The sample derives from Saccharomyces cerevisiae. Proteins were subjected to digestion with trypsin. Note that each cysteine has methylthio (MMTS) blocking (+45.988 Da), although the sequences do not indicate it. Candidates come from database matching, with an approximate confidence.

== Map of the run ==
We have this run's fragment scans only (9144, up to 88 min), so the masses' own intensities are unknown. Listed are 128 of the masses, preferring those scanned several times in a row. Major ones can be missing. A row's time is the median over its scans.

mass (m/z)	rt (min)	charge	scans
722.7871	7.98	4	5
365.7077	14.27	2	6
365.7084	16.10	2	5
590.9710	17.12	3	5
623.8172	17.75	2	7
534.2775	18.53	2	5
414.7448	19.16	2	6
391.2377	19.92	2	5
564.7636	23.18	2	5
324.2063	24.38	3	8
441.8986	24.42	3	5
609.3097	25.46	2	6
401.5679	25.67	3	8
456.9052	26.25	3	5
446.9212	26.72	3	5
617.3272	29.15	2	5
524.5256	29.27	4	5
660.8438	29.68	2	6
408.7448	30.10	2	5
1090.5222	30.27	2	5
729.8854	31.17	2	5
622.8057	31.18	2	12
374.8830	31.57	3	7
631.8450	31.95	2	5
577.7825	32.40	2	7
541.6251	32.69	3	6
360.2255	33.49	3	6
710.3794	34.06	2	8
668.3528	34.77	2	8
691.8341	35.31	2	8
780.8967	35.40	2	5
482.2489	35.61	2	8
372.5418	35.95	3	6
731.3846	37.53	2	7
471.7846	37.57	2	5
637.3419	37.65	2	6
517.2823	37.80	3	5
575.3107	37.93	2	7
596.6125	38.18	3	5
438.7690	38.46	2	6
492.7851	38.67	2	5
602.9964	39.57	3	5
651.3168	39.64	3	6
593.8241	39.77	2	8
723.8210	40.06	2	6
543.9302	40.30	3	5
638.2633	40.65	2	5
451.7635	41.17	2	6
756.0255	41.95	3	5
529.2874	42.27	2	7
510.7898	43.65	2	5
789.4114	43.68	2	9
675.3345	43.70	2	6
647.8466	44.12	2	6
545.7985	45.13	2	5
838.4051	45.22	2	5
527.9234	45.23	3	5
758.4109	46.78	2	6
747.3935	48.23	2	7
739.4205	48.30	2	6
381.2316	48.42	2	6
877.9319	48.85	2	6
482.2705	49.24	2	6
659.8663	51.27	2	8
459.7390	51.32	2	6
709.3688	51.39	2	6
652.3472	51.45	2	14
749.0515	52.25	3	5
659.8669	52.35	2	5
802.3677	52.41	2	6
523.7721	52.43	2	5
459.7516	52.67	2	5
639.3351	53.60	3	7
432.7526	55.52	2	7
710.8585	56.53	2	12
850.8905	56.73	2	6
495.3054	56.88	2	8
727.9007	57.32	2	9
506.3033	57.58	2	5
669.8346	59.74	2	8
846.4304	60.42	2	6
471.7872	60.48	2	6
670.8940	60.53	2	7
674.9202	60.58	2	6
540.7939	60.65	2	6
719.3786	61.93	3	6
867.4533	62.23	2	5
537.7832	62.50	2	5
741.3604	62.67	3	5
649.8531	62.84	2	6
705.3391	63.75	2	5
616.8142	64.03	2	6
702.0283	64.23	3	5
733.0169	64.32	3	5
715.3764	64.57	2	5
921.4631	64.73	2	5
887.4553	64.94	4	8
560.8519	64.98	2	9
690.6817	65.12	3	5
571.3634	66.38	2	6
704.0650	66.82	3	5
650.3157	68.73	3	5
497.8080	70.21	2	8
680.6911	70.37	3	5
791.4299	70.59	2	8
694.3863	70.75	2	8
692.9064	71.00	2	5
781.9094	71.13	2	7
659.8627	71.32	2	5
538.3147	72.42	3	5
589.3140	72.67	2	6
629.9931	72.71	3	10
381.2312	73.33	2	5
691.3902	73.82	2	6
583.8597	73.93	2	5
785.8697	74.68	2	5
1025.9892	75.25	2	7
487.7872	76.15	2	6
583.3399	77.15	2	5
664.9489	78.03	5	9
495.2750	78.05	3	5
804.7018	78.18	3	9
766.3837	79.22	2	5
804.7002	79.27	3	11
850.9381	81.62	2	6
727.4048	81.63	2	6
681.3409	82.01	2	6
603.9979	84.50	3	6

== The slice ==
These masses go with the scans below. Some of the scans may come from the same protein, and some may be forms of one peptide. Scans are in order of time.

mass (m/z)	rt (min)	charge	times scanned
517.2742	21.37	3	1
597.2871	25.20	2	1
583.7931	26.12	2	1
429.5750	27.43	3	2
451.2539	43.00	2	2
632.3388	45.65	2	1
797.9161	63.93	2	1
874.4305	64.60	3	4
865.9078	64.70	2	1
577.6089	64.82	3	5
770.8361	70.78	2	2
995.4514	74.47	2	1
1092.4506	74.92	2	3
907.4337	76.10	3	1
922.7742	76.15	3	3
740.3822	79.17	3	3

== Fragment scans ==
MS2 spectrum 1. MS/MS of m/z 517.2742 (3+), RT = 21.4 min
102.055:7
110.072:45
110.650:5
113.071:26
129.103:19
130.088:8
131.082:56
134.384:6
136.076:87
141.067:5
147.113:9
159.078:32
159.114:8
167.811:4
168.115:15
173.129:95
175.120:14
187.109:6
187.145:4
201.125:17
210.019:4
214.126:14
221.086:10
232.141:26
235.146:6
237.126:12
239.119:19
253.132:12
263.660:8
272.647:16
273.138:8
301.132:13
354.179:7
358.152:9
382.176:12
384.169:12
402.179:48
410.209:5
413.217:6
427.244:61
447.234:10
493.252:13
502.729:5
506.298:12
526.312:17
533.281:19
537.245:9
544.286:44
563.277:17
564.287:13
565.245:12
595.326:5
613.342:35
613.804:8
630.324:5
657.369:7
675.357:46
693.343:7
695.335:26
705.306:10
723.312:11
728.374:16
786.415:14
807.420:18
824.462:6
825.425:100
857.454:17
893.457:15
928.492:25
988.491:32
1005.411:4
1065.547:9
First choice: SIGQVHAAELPSGQR (99%)
Source protein: Atypical kinase COQ8, mitochondrial (COQ8, P27697)
Labelled peaks:
175.120: y1
447.234: y4
544.286: y5
272.647: y5++
657.369: y6
786.415: y7
857.454: y8
928.492: y9
1065.547: y10
533.281: y10++
675.357: y13++
201.125: b2
893.457: b9
173.129: a2
102.055: imm. E
110.072: imm. H

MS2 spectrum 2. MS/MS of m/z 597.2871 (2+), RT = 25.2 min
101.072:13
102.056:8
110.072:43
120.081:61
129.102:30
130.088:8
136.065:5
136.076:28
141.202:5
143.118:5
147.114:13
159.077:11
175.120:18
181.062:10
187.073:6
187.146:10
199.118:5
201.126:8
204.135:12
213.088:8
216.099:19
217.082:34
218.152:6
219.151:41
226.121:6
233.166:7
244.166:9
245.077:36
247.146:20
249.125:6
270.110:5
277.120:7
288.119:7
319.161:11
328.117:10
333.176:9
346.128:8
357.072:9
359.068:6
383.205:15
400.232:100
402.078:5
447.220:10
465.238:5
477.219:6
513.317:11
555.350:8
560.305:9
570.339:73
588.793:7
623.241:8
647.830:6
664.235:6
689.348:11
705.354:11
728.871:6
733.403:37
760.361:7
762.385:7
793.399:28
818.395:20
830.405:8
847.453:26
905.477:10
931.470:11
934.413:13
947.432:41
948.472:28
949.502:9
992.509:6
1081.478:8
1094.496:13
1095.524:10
First choice: VFEEEINGEK (99%)
Source protein: Glycerol-3-phosphate dehydrogenase [NAD(+)] 1 (GPD1, Q00055)
Labelled peaks:
147.114: y1
333.176: y3
447.220: y4
560.305: y5
689.348: y6
818.395: y7
947.432: y8
1094.496: y9
247.146: b2
129.102: y1-H2O
130.088: y1-NH3
219.151: a2
102.056: imm. E
120.081: imm. F

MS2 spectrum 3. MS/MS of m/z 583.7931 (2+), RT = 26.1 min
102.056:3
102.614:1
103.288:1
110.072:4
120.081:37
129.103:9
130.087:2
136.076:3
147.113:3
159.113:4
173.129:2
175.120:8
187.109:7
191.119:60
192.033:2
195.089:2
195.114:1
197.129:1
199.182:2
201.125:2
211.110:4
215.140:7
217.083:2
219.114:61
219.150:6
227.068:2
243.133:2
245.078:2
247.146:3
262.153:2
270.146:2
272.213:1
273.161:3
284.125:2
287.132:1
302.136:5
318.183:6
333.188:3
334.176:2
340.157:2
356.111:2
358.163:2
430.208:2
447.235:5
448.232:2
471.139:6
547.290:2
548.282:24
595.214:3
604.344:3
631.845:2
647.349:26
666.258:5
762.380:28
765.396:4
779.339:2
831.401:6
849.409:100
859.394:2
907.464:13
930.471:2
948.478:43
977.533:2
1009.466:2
First choice: AFVSDVTNASR (99%)
Source protein: Glycerol kinase (GUT1, P32190)
Labelled peaks:
175.120: y1
262.153: y2
333.188: y3
447.235: y4
548.282: y5
647.349: y6
762.380: y7
849.409: y8
948.478: y9
219.114: b2
318.183: b3
430.208: y4-NH3
831.401: y8-H2O
930.471: y9-H2O
191.119: a2
159.113: int(VS-CO)
173.129: int(VT-CO)
187.109: int(VS)
201.125: int(VT)
219.150: int(FV-CO)
247.146: int(FV)
284.125: int(VSD-H2O)
302.136: int(VSD)
334.176: int(FVS)
120.081: imm. F

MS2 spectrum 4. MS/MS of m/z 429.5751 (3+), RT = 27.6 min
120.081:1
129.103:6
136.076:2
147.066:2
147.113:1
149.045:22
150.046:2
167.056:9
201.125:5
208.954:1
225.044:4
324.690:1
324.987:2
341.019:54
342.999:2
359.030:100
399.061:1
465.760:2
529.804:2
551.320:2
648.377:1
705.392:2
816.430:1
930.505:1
First choice: DLKPQGPYQLK (90%)
Source protein: 5-formyltetrahydrofolate cyclo-ligase (FAU1, P40099)
Labelled peaks:
147.113: y1
551.320: y4
648.377: y5
324.690: y5++
705.392: y6
930.505: y8
465.760: y8++
529.804: y9++
129.103: y1-H2O
816.430: y7-NH3
201.125: a2
136.076: imm. Y

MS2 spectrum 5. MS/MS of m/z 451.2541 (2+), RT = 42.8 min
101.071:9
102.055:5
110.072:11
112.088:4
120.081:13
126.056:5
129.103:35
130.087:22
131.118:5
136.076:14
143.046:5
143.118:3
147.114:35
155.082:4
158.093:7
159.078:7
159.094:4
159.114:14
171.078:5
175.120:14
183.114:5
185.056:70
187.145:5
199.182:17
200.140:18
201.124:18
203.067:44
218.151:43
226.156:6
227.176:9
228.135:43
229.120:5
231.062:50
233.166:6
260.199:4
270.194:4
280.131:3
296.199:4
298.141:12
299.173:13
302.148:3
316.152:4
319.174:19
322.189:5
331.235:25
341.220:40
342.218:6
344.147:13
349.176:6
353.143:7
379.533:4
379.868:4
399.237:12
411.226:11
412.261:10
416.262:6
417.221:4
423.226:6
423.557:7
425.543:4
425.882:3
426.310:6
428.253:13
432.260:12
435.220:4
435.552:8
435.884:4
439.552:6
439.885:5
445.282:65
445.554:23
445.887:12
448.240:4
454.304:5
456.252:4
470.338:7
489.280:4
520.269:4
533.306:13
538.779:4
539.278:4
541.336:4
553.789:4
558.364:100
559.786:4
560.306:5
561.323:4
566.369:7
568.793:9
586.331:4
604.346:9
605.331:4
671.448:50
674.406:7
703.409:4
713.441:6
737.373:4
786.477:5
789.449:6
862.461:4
First choice: DDLINLAK (99%)
Source protein: Meiotic sister chromatid recombination protein 1 (MSC1, Q03104)
Labelled peaks:
147.114: y1
218.151: y2
331.235: y3
445.282: y4
558.364: y5
671.448: y6
786.477: y7
231.062: b2
344.147: b3
129.103: y1-H2O
130.087: y1-NH3
200.140: y2-H2O
201.124: y2-NH3
428.253: y4-NH3
541.336: y5-NH3
203.067: a2
316.152: a3
299.173: int(NLA)
341.220: int(LIN)
454.304: int(LINL)

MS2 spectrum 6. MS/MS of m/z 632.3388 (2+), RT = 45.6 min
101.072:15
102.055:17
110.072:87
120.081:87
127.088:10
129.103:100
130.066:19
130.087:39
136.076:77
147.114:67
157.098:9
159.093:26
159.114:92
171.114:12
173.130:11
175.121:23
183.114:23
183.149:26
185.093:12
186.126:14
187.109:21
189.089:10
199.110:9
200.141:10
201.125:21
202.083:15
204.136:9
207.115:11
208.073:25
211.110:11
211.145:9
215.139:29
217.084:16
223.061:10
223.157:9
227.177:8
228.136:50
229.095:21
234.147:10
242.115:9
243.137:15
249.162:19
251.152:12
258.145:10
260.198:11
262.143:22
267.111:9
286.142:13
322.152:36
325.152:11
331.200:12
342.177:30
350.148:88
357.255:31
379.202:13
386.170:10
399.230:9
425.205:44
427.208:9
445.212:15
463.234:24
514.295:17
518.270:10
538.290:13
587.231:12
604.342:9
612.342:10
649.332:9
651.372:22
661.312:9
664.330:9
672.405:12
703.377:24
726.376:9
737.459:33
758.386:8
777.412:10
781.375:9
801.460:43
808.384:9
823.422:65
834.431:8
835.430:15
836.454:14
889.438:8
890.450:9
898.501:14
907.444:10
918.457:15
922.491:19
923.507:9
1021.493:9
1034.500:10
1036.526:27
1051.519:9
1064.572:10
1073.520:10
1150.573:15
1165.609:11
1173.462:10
First choice: INNVGDLIYDK (90%)
Source protein: Bis(5'-adenosyl)-triphosphatase (HNT2, P49775)
Labelled peaks:
147.114: y1
262.143: y2
425.205: y3
538.290: y4
651.372: y5
823.422: y7
922.491: y8
1036.526: y9
1150.573: y10
228.136: b2
342.177: b3
726.376: b7
129.103: y1-H2O
130.087: y1-NH3
211.110: b2-NH3
325.152: b3-NH3
200.141: a2
286.142: int(GDL)
386.170: int(NVGD)
136.076: imm. Y

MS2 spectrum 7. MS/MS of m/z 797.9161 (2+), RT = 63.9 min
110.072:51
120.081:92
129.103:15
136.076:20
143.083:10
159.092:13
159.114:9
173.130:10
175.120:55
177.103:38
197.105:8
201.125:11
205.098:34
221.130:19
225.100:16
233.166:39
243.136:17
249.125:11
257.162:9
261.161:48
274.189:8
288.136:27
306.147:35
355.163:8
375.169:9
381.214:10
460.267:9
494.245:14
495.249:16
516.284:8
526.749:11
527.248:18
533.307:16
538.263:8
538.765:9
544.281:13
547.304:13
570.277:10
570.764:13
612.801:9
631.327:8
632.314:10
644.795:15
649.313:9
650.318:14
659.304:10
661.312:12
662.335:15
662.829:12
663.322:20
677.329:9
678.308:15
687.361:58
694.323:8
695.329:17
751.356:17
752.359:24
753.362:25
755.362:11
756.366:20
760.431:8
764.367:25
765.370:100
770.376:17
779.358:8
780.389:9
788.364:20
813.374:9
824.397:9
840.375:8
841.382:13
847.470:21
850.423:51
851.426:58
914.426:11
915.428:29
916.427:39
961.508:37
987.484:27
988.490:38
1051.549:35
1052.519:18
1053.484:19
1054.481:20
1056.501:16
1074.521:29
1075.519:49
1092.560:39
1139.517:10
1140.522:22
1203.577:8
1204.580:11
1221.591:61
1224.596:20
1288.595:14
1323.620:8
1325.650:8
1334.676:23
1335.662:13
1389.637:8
First choice: FLIEMNSNISSIAR (99%)
Source protein: Citrate synthase 3, mitochondrial (CIT3, P43635)
Labelled peaks:
175.120: y1
533.307: y5
760.431: y7
847.470: y8
961.508: y9
1092.560: y10
1221.591: y11
1334.676: y12
261.161: b2
516.284: y5-NH3
1074.521: y10-H2O
1075.519: y10-NH3
538.263: y10-NH3++
1203.577: y11-H2O
1204.580: y11-NH3
233.166: a2
120.081: imm. F
538.765: y10-NH3++ isotope

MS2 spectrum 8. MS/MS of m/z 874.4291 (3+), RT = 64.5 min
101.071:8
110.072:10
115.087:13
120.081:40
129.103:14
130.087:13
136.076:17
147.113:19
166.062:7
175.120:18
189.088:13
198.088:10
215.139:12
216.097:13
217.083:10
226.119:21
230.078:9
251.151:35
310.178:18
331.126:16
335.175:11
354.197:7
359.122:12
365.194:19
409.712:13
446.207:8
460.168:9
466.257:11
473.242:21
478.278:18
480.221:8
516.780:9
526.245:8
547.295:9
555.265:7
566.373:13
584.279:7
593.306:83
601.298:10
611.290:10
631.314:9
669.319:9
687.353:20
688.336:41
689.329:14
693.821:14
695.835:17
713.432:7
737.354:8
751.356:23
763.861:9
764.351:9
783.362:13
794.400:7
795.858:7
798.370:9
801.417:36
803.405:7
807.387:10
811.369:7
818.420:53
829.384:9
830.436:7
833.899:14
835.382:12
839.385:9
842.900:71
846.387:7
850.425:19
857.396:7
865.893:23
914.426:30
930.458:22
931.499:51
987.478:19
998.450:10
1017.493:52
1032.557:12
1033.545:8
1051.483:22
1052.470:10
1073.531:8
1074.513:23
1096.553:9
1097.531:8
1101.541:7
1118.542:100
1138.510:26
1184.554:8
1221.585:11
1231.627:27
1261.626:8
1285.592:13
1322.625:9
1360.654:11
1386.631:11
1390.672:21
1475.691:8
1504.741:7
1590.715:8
First choice: LHNIDPQLTNDEITSELSQYYK (99%)
Source protein: Small ribosomal subunit protein uS9m (MRPS9, P38120)
Labelled peaks:
147.113: y1
310.178: y2
473.242: y3
601.298: y4
688.336: y5
801.417: y6
930.458: y7
1017.493: y8
1118.542: y9
1231.627: y10
1360.654: y11
1475.691: y12
251.151: b2
365.194: b3
478.278: b4
593.306: b5
818.420: b7
409.712: b7++
931.499: b8
466.257: b8++
1032.557: b9
516.780: b9++
1261.626: b11
631.314: b11++
1390.672: b12
695.835: b12++
129.103: y1-H2O
130.087: y1-NH3
584.279: y4-NH3
189.088: int(TS)
198.088: int(TN-H2O)
215.139: int(LT)
216.097: int(TN)
217.083: int(SE)
226.119: int(PQ)
230.078: int(ND)
331.126: int(TND)
359.122: int(NDE)
460.168: int(TNDE)
480.221: int(HNID)
669.319: int(PQLTND)
101.071: imm. Q
110.072: imm. H
136.076: imm. Y

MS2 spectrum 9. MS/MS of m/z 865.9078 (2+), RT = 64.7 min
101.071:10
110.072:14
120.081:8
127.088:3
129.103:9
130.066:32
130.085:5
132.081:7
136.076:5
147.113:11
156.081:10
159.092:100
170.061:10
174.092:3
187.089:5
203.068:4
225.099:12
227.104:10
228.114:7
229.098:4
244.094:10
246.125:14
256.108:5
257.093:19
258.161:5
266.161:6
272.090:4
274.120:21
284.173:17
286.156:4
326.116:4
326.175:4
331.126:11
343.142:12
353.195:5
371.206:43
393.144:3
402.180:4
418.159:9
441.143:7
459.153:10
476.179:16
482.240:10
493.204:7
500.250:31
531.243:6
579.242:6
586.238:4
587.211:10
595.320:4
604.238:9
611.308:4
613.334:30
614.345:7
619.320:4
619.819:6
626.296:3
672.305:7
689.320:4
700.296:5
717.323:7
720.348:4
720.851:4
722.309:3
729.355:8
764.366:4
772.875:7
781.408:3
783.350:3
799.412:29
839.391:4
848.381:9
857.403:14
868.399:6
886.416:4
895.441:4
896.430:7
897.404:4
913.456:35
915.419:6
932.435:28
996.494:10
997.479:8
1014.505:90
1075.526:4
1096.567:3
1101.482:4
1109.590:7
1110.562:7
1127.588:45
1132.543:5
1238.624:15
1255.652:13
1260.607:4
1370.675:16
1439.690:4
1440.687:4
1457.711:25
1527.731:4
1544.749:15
First choice: WSSDQLTNWLESHK (99%)
Source protein: Meiotic sister chromatid recombination protein 1 (MSC1, Q03104)
Labelled peaks:
147.113: y1
284.173: y2
371.206: y3
500.250: y4
613.334: y5
799.412: y6
913.456: y7
1014.505: y8
1127.588: y9
1255.652: y10
1370.675: y11
1457.711: y12
729.355: y12++
1544.749: y13
772.875: y13++
274.120: b2
476.179: b4
604.238: b5
717.323: b6
129.103: y1-H2O
130.085: y1-NH3
266.161: y2-H2O
353.195: y3-H2O
482.240: y4-H2O
595.320: y5-H2O
781.408: y6-H2O
895.441: y7-H2O
896.430: y7-NH3
996.494: y8-H2O
997.479: y8-NH3
1110.562: y9-NH3
1238.624: y10-NH3
619.320: y10-H2O++
619.819: y10-NH3++
1439.690: y12-H2O
1440.687: y12-NH3
720.348: y12-H2O++
720.851: y12-NH3++
764.366: y13-NH3++
256.108: b2-H2O
343.142: b3-H2O
587.211: b5-NH3
700.296: b6-NH3
246.125: a2
857.403: parent-NH3++
203.068: int(SD)
225.099: int(SH)
244.094: int(DQ)
331.126: int(SDQ)
402.180: int(TNW)
418.159: int(SSDQ)
101.071: imm. Q
110.072: imm. H
159.092: imm. W

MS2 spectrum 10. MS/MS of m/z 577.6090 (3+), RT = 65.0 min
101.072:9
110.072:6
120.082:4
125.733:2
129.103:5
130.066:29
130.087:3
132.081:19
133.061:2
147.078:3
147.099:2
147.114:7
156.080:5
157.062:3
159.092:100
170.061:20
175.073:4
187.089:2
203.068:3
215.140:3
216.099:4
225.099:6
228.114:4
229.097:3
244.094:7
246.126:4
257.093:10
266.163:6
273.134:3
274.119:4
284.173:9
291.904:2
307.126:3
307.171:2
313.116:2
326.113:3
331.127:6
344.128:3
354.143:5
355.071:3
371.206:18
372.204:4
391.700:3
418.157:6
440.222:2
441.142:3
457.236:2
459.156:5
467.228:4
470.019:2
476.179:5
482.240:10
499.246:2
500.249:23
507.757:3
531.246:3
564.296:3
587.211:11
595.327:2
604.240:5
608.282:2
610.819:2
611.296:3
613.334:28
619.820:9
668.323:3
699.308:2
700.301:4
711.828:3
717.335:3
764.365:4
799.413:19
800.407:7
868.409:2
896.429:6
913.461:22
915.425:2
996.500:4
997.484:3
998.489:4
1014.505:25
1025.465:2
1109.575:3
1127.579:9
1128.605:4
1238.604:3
The same neutral mass as scan 9, at another charge and at about the same time. Shared peaks include scan 9's y1, y2, y3, y4, y5, y6, y7 and y8.
First choice: WSSDQLTNWLESHK (99%)
Source protein: Meiotic sister chromatid recombination protein 1 (MSC1, Q03104)
Labelled peaks:
147.114: y1
284.173: y2
371.206: y3
500.249: y4
613.334: y5
307.171: y5++
799.413: y6
913.461: y7
457.236: y7++
1014.505: y8
507.757: y8++
564.296: y9++
274.119: b2
476.179: b4
604.240: b5
129.103: y1-H2O
130.087: y1-NH3
266.163: y2-H2O
482.240: y4-H2O
595.327: y5-H2O
391.700: y6-NH3++
896.429: y7-NH3
996.500: y8-H2O
997.484: y8-NH3
499.246: y8-NH3++
1109.575: y9-H2O
619.820: y10-NH3++
764.365: y13-NH3++
587.211: b5-NH3
699.308: b6-H2O
700.301: b6-NH3
246.126: a2
147.078: int(SS-CO)
157.062: int(SS-H2O)
175.073: int(SS)
203.068: int(SD)
215.140: int(LT)
216.099: int(TN)
225.099: int(SH)
244.094: int(DQ)
313.116: int(SDQ-H2O)
331.127: int(SDQ)
354.143: int(ESH)
418.157: int(SSDQ)
467.228: int(LESH)
101.072: imm. Q
110.072: imm. H
159.092: imm. W

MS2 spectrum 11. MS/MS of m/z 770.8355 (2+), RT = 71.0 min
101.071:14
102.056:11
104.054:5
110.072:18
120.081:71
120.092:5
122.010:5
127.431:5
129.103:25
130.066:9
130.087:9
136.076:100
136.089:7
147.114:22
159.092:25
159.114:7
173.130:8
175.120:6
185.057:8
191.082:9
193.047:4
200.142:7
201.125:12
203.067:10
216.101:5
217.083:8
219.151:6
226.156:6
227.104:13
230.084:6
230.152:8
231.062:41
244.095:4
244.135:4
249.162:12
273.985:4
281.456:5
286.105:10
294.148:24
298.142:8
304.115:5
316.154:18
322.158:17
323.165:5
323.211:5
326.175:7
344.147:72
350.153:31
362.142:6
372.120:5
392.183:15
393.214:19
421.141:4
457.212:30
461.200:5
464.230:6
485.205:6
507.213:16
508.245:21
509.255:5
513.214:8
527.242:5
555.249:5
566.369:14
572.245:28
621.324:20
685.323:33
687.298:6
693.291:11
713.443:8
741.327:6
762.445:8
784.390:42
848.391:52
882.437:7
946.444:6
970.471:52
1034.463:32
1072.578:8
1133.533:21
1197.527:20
First choice: DDIYWYLDYM[+15.9949]K (99%)
Source protein: Meiotic sister chromatid recombination protein 1 (MSC1, Q03104)
Labelled peaks:
147.114: y1
294.148: y2
457.212: y3
572.245: y4
685.323: y5
848.391: y6
1034.463: y7
1197.527: y8
231.062: b2
344.147: b3
507.213: b4
693.291: b5
129.103: y1-H2O
130.087: y1-NH3
230.152: y2-CH4SO
393.214: y3-CH4SO
508.245: y4-CH4SO
621.324: y5-CH4SO
784.390: y6-CH4SO
970.471: y7-CH4SO
1133.533: y8-CH4SO
203.067: a2
316.154: a3
322.158: int(YW-CO)
350.153: int(YW)
392.183: int(DIY)
513.214: int(YWY)
555.249: int(YLDY)
104.054: imm. M
136.076: imm. Y
159.092: imm. W

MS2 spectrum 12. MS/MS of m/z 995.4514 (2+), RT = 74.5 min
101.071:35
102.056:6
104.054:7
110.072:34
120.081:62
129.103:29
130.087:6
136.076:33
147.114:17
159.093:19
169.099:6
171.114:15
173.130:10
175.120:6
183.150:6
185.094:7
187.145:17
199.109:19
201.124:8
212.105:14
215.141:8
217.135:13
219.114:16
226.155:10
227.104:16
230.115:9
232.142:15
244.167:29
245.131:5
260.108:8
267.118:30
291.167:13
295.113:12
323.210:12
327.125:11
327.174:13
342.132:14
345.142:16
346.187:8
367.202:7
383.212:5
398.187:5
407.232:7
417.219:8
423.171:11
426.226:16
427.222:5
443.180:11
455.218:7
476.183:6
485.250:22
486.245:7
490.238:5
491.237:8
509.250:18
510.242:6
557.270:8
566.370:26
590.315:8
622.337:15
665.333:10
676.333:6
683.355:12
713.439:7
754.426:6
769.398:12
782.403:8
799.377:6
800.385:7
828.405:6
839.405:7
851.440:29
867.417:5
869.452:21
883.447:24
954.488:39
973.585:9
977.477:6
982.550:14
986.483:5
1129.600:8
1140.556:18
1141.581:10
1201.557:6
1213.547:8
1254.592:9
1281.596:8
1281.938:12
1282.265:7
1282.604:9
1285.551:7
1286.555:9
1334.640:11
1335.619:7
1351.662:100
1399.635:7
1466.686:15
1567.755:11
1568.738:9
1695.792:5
First choice: YMQTDPNWANFLYNGR (99%)
Source protein: Atypical kinase COQ8, mitochondrial (COQ8, P27697)
Labelled peaks:
175.120: y1
232.142: y2
346.187: y3
509.250: y4
622.337: y5
769.398: y6
883.447: y7
954.488: y8
1140.556: y9
1254.592: y10
1351.662: y11
676.333: y11++
1466.686: y12
1567.755: y13
1695.792: y14
295.113: b2
423.171: b3
491.237: y4-H2O
1334.640: y11-NH3
839.405: y14-H2O++
267.118: a2
345.142: int(QTD)
398.187: int(PNW)
476.183: int(MQTD)
101.071: imm. Q
104.054: imm. M
120.081: imm. F
136.076: imm. Y
159.093: imm. W

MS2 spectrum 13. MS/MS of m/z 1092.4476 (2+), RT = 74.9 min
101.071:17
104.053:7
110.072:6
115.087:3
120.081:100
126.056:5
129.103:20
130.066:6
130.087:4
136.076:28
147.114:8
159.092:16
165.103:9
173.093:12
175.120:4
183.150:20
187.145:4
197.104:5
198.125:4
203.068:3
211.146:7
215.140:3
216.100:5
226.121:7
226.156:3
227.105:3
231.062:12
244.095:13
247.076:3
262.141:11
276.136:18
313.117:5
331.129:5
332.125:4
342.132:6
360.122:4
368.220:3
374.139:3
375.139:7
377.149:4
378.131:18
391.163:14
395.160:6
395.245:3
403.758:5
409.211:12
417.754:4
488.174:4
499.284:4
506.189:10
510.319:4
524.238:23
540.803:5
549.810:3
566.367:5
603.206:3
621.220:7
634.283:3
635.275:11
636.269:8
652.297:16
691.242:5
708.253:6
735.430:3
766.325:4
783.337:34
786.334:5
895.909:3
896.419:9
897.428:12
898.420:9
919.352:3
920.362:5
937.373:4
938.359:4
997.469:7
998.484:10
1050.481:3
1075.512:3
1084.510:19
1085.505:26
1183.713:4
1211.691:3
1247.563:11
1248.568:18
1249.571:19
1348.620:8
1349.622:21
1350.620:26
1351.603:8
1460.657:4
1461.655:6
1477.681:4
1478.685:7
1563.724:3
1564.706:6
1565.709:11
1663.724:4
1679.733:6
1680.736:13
First choice: DDFQDSQTYSTIMQDFDK (90%)
Source protein: Meiotic sister chromatid recombination protein 1 (MSC1, Q03104)
Labelled peaks:
147.114: y1
262.141: y2
409.211: y3
524.238: y4
652.297: y5
783.337: y6
896.419: y7
997.469: y8
1084.510: y9
1247.563: y10
1348.620: y11
1563.724: y13
231.062: b2
378.131: b3
506.189: b4
621.220: b5
708.253: b6
129.103: y1-H2O
130.087: y1-NH3
634.283: y5-H2O
635.275: y5-NH3
360.122: b3-H2O
488.174: b4-H2O
603.206: b5-H2O
919.352: b8-H2O
203.068: a2
187.145: int(TI-CO)
215.140: int(TI)
216.100: int(SQ)
244.095: int(QD)
276.136: int(FQ)
313.117: int(QDS-H2O)
331.129: int(QDS)
391.163: int(DFQ)
101.071: imm. Q
104.053: imm. M
120.081: imm. F
136.076: imm. Y

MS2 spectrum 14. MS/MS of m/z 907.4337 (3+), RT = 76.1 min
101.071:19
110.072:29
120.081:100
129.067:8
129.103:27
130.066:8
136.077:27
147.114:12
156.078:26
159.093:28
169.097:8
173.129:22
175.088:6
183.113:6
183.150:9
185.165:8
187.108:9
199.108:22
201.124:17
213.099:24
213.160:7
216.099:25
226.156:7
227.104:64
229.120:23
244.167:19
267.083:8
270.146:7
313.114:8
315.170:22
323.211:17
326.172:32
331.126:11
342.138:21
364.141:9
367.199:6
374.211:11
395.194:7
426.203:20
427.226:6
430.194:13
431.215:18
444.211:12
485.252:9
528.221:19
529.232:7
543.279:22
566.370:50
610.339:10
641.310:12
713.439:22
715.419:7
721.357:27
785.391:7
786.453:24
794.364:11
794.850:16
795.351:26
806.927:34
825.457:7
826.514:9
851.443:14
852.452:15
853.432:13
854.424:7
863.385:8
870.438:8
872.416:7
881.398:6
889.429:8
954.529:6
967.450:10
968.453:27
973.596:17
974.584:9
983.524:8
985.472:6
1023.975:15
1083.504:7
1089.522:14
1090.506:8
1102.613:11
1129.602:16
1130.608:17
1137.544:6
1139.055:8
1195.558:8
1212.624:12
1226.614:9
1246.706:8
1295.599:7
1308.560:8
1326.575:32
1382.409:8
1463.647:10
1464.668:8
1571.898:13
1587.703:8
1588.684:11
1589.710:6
First choice: IDSQVIEPIYVHPFDNPDIWEGH (99%)
Source protein: Catabolic L-serine/threonine dehydratase (CHA1, P25379)
Labelled peaks:
156.078: y1
213.099: y2
342.138: y3
528.221: y4
641.310: y5
1326.575: y11
1463.647: y12
863.385: y14++
968.453: y16++
1089.522: y18++
1139.055: y19++
229.120: b2
444.211: b4
543.279: b5
1308.560: y11-H2O
1023.975: y17-H2O++
1295.599: y22-NH3++
426.203: b4-H2O
201.124: a2
313.114: int(DSQ-H2O)
326.172: int(PDI)
331.126: int(DSQ)
374.211: int(PIY)
430.194: int(DSQV)
610.339: int(PIYVH)
101.071: imm. Q
110.072: imm. H
120.081: imm. F
136.077: imm. Y
159.093: imm. W

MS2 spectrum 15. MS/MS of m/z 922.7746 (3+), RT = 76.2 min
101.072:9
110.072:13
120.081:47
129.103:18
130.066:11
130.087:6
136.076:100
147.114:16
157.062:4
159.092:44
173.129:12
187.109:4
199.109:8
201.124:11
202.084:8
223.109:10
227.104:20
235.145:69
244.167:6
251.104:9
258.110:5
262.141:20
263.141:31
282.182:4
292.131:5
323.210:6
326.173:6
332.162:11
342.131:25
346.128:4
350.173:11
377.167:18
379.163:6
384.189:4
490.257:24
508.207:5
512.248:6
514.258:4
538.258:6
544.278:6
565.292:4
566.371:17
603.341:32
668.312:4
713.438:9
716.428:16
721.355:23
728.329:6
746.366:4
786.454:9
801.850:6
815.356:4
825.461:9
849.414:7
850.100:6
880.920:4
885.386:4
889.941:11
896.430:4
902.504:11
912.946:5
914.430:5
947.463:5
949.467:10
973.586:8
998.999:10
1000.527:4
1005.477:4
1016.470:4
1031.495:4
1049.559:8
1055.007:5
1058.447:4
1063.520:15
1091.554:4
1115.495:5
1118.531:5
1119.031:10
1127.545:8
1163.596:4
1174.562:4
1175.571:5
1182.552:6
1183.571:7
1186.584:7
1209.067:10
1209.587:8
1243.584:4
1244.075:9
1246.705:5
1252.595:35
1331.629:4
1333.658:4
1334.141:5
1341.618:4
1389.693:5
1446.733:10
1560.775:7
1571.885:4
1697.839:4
First choice: VYSYQEVAEHNGPENFWIIIDDK (99%)
Source protein: Cytochrome b5 (CYB5, P40312)
Labelled peaks:
147.114: y1
262.141: y2
377.167: y3
490.257: y4
603.341: y5
716.428: y6
902.504: y7
1049.559: y8
1163.596: y9
1389.693: y11
1446.733: y12
1560.775: y13
1697.839: y14
849.414: y14++
949.467: y16++
998.999: y17++
1063.520: y18++
1127.545: y19++
1209.067: y20++
1252.595: y21++
1334.141: y22++
263.141: b2
350.173: b3
129.103: y1-H2O
130.087: y1-NH3
1055.007: y18-NH3++
1118.531: y19-H2O++
1119.031: y19-NH3++
1243.584: y21-H2O++
332.162: b3-H2O
1186.584: b20-H2O++
1244.075: b21-H2O++
235.145: a2
199.109: int(PE-CO)
223.109: int(YS-CO)
227.104: int(PE)
251.104: int(YS)
258.110: int(QE)
292.131: int(YQ)
379.163: int(SYQ)
508.207: int(SYQE)
101.072: imm. Q
110.072: imm. H
120.081: imm. F
136.076: imm. Y
159.092: imm. W

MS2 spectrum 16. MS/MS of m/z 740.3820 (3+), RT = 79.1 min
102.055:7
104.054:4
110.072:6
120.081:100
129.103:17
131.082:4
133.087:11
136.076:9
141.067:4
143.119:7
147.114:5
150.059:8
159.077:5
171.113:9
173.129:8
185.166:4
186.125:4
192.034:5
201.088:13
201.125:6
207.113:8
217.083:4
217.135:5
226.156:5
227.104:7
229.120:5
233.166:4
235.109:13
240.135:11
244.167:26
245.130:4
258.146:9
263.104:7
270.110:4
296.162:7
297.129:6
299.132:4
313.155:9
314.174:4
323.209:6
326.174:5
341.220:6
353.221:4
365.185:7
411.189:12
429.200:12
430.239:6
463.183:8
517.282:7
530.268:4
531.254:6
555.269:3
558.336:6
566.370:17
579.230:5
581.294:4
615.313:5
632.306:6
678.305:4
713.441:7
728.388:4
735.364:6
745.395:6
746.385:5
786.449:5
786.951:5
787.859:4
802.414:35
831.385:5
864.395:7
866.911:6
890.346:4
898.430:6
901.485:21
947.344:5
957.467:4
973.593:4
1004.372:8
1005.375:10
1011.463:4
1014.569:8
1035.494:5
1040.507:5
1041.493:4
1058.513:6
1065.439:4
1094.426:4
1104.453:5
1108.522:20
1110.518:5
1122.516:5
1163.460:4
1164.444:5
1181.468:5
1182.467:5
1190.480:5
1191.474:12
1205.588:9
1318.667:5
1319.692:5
First choice: GKTDNVINDTFLVGLDSWPK (99%)
Source protein: Meiotic sister chromatid recombination protein 1 (MSC1, Q03104)
Labelled peaks:
147.114: y1
244.167: y2
517.282: y4
632.306: y5
745.395: y6
802.414: y7
901.485: y8
1014.569: y9
746.385: y13++
186.125: b2
615.313: b6
728.388: b7
957.467: b9
1058.513: b10
1205.588: b11
1318.667: b12
129.103: y1-H2O
226.156: y2-H2O
207.113: y3-NH3++
1040.507: b10-H2O
1041.493: b10-NH3
120.081: imm. F

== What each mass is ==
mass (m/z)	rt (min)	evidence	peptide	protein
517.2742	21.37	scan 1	SIGQVHAAELPSGQR	COQ8
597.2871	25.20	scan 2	VFEEEINGEK	GPD1
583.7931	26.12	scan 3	AFVSDVTNASR	GUT1
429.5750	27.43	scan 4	DLKPQGPYQLK	FAU1
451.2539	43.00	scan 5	DDLINLAK	MSC1
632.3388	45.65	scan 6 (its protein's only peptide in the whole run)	INNVGDLIYDK	HNT2 (rests on one peptide)
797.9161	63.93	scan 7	FLIEMNSNISSIAR	CIT3
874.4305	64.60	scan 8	LHNIDPQLTNDEITSELSQYYK	MRPS9
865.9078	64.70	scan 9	WSSDQLTNWLESHK	MSC1
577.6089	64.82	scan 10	WSSDQLTNWLESHK	MSC1
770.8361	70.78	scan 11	DDIYWYLDYM[+15.9949]K	MSC1
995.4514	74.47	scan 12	YMQTDPNWANFLYNGR	COQ8
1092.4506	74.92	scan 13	DDFQDSQTYSTIMQDFDK	MSC1
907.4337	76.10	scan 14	IDSQVIEPIYVHPFDNPDIWEGH	CHA1
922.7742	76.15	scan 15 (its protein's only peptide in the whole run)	VYSYQEVAEHNGPENFWIIIDDK	CYB5 (rests on one peptide)
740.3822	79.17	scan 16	GKTDNVINDTFLVGLDSWPK	MSC1

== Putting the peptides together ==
- Scans 1 and 12: 2 peptides of Atypical kinase COQ8, mitochondrial (COQ8, P27697). These scans cover residues 198-212 and 342-357 of its 501 residues.
- Scans 5, 9, 10, 11, 13 and 16: 5 peptides of Meiotic sister chromatid recombination protein 1 (MSC1, Q03104). These scans cover residues 242-255, 282-292, 326-345, 410-427 and 473-480 of its 513 residues.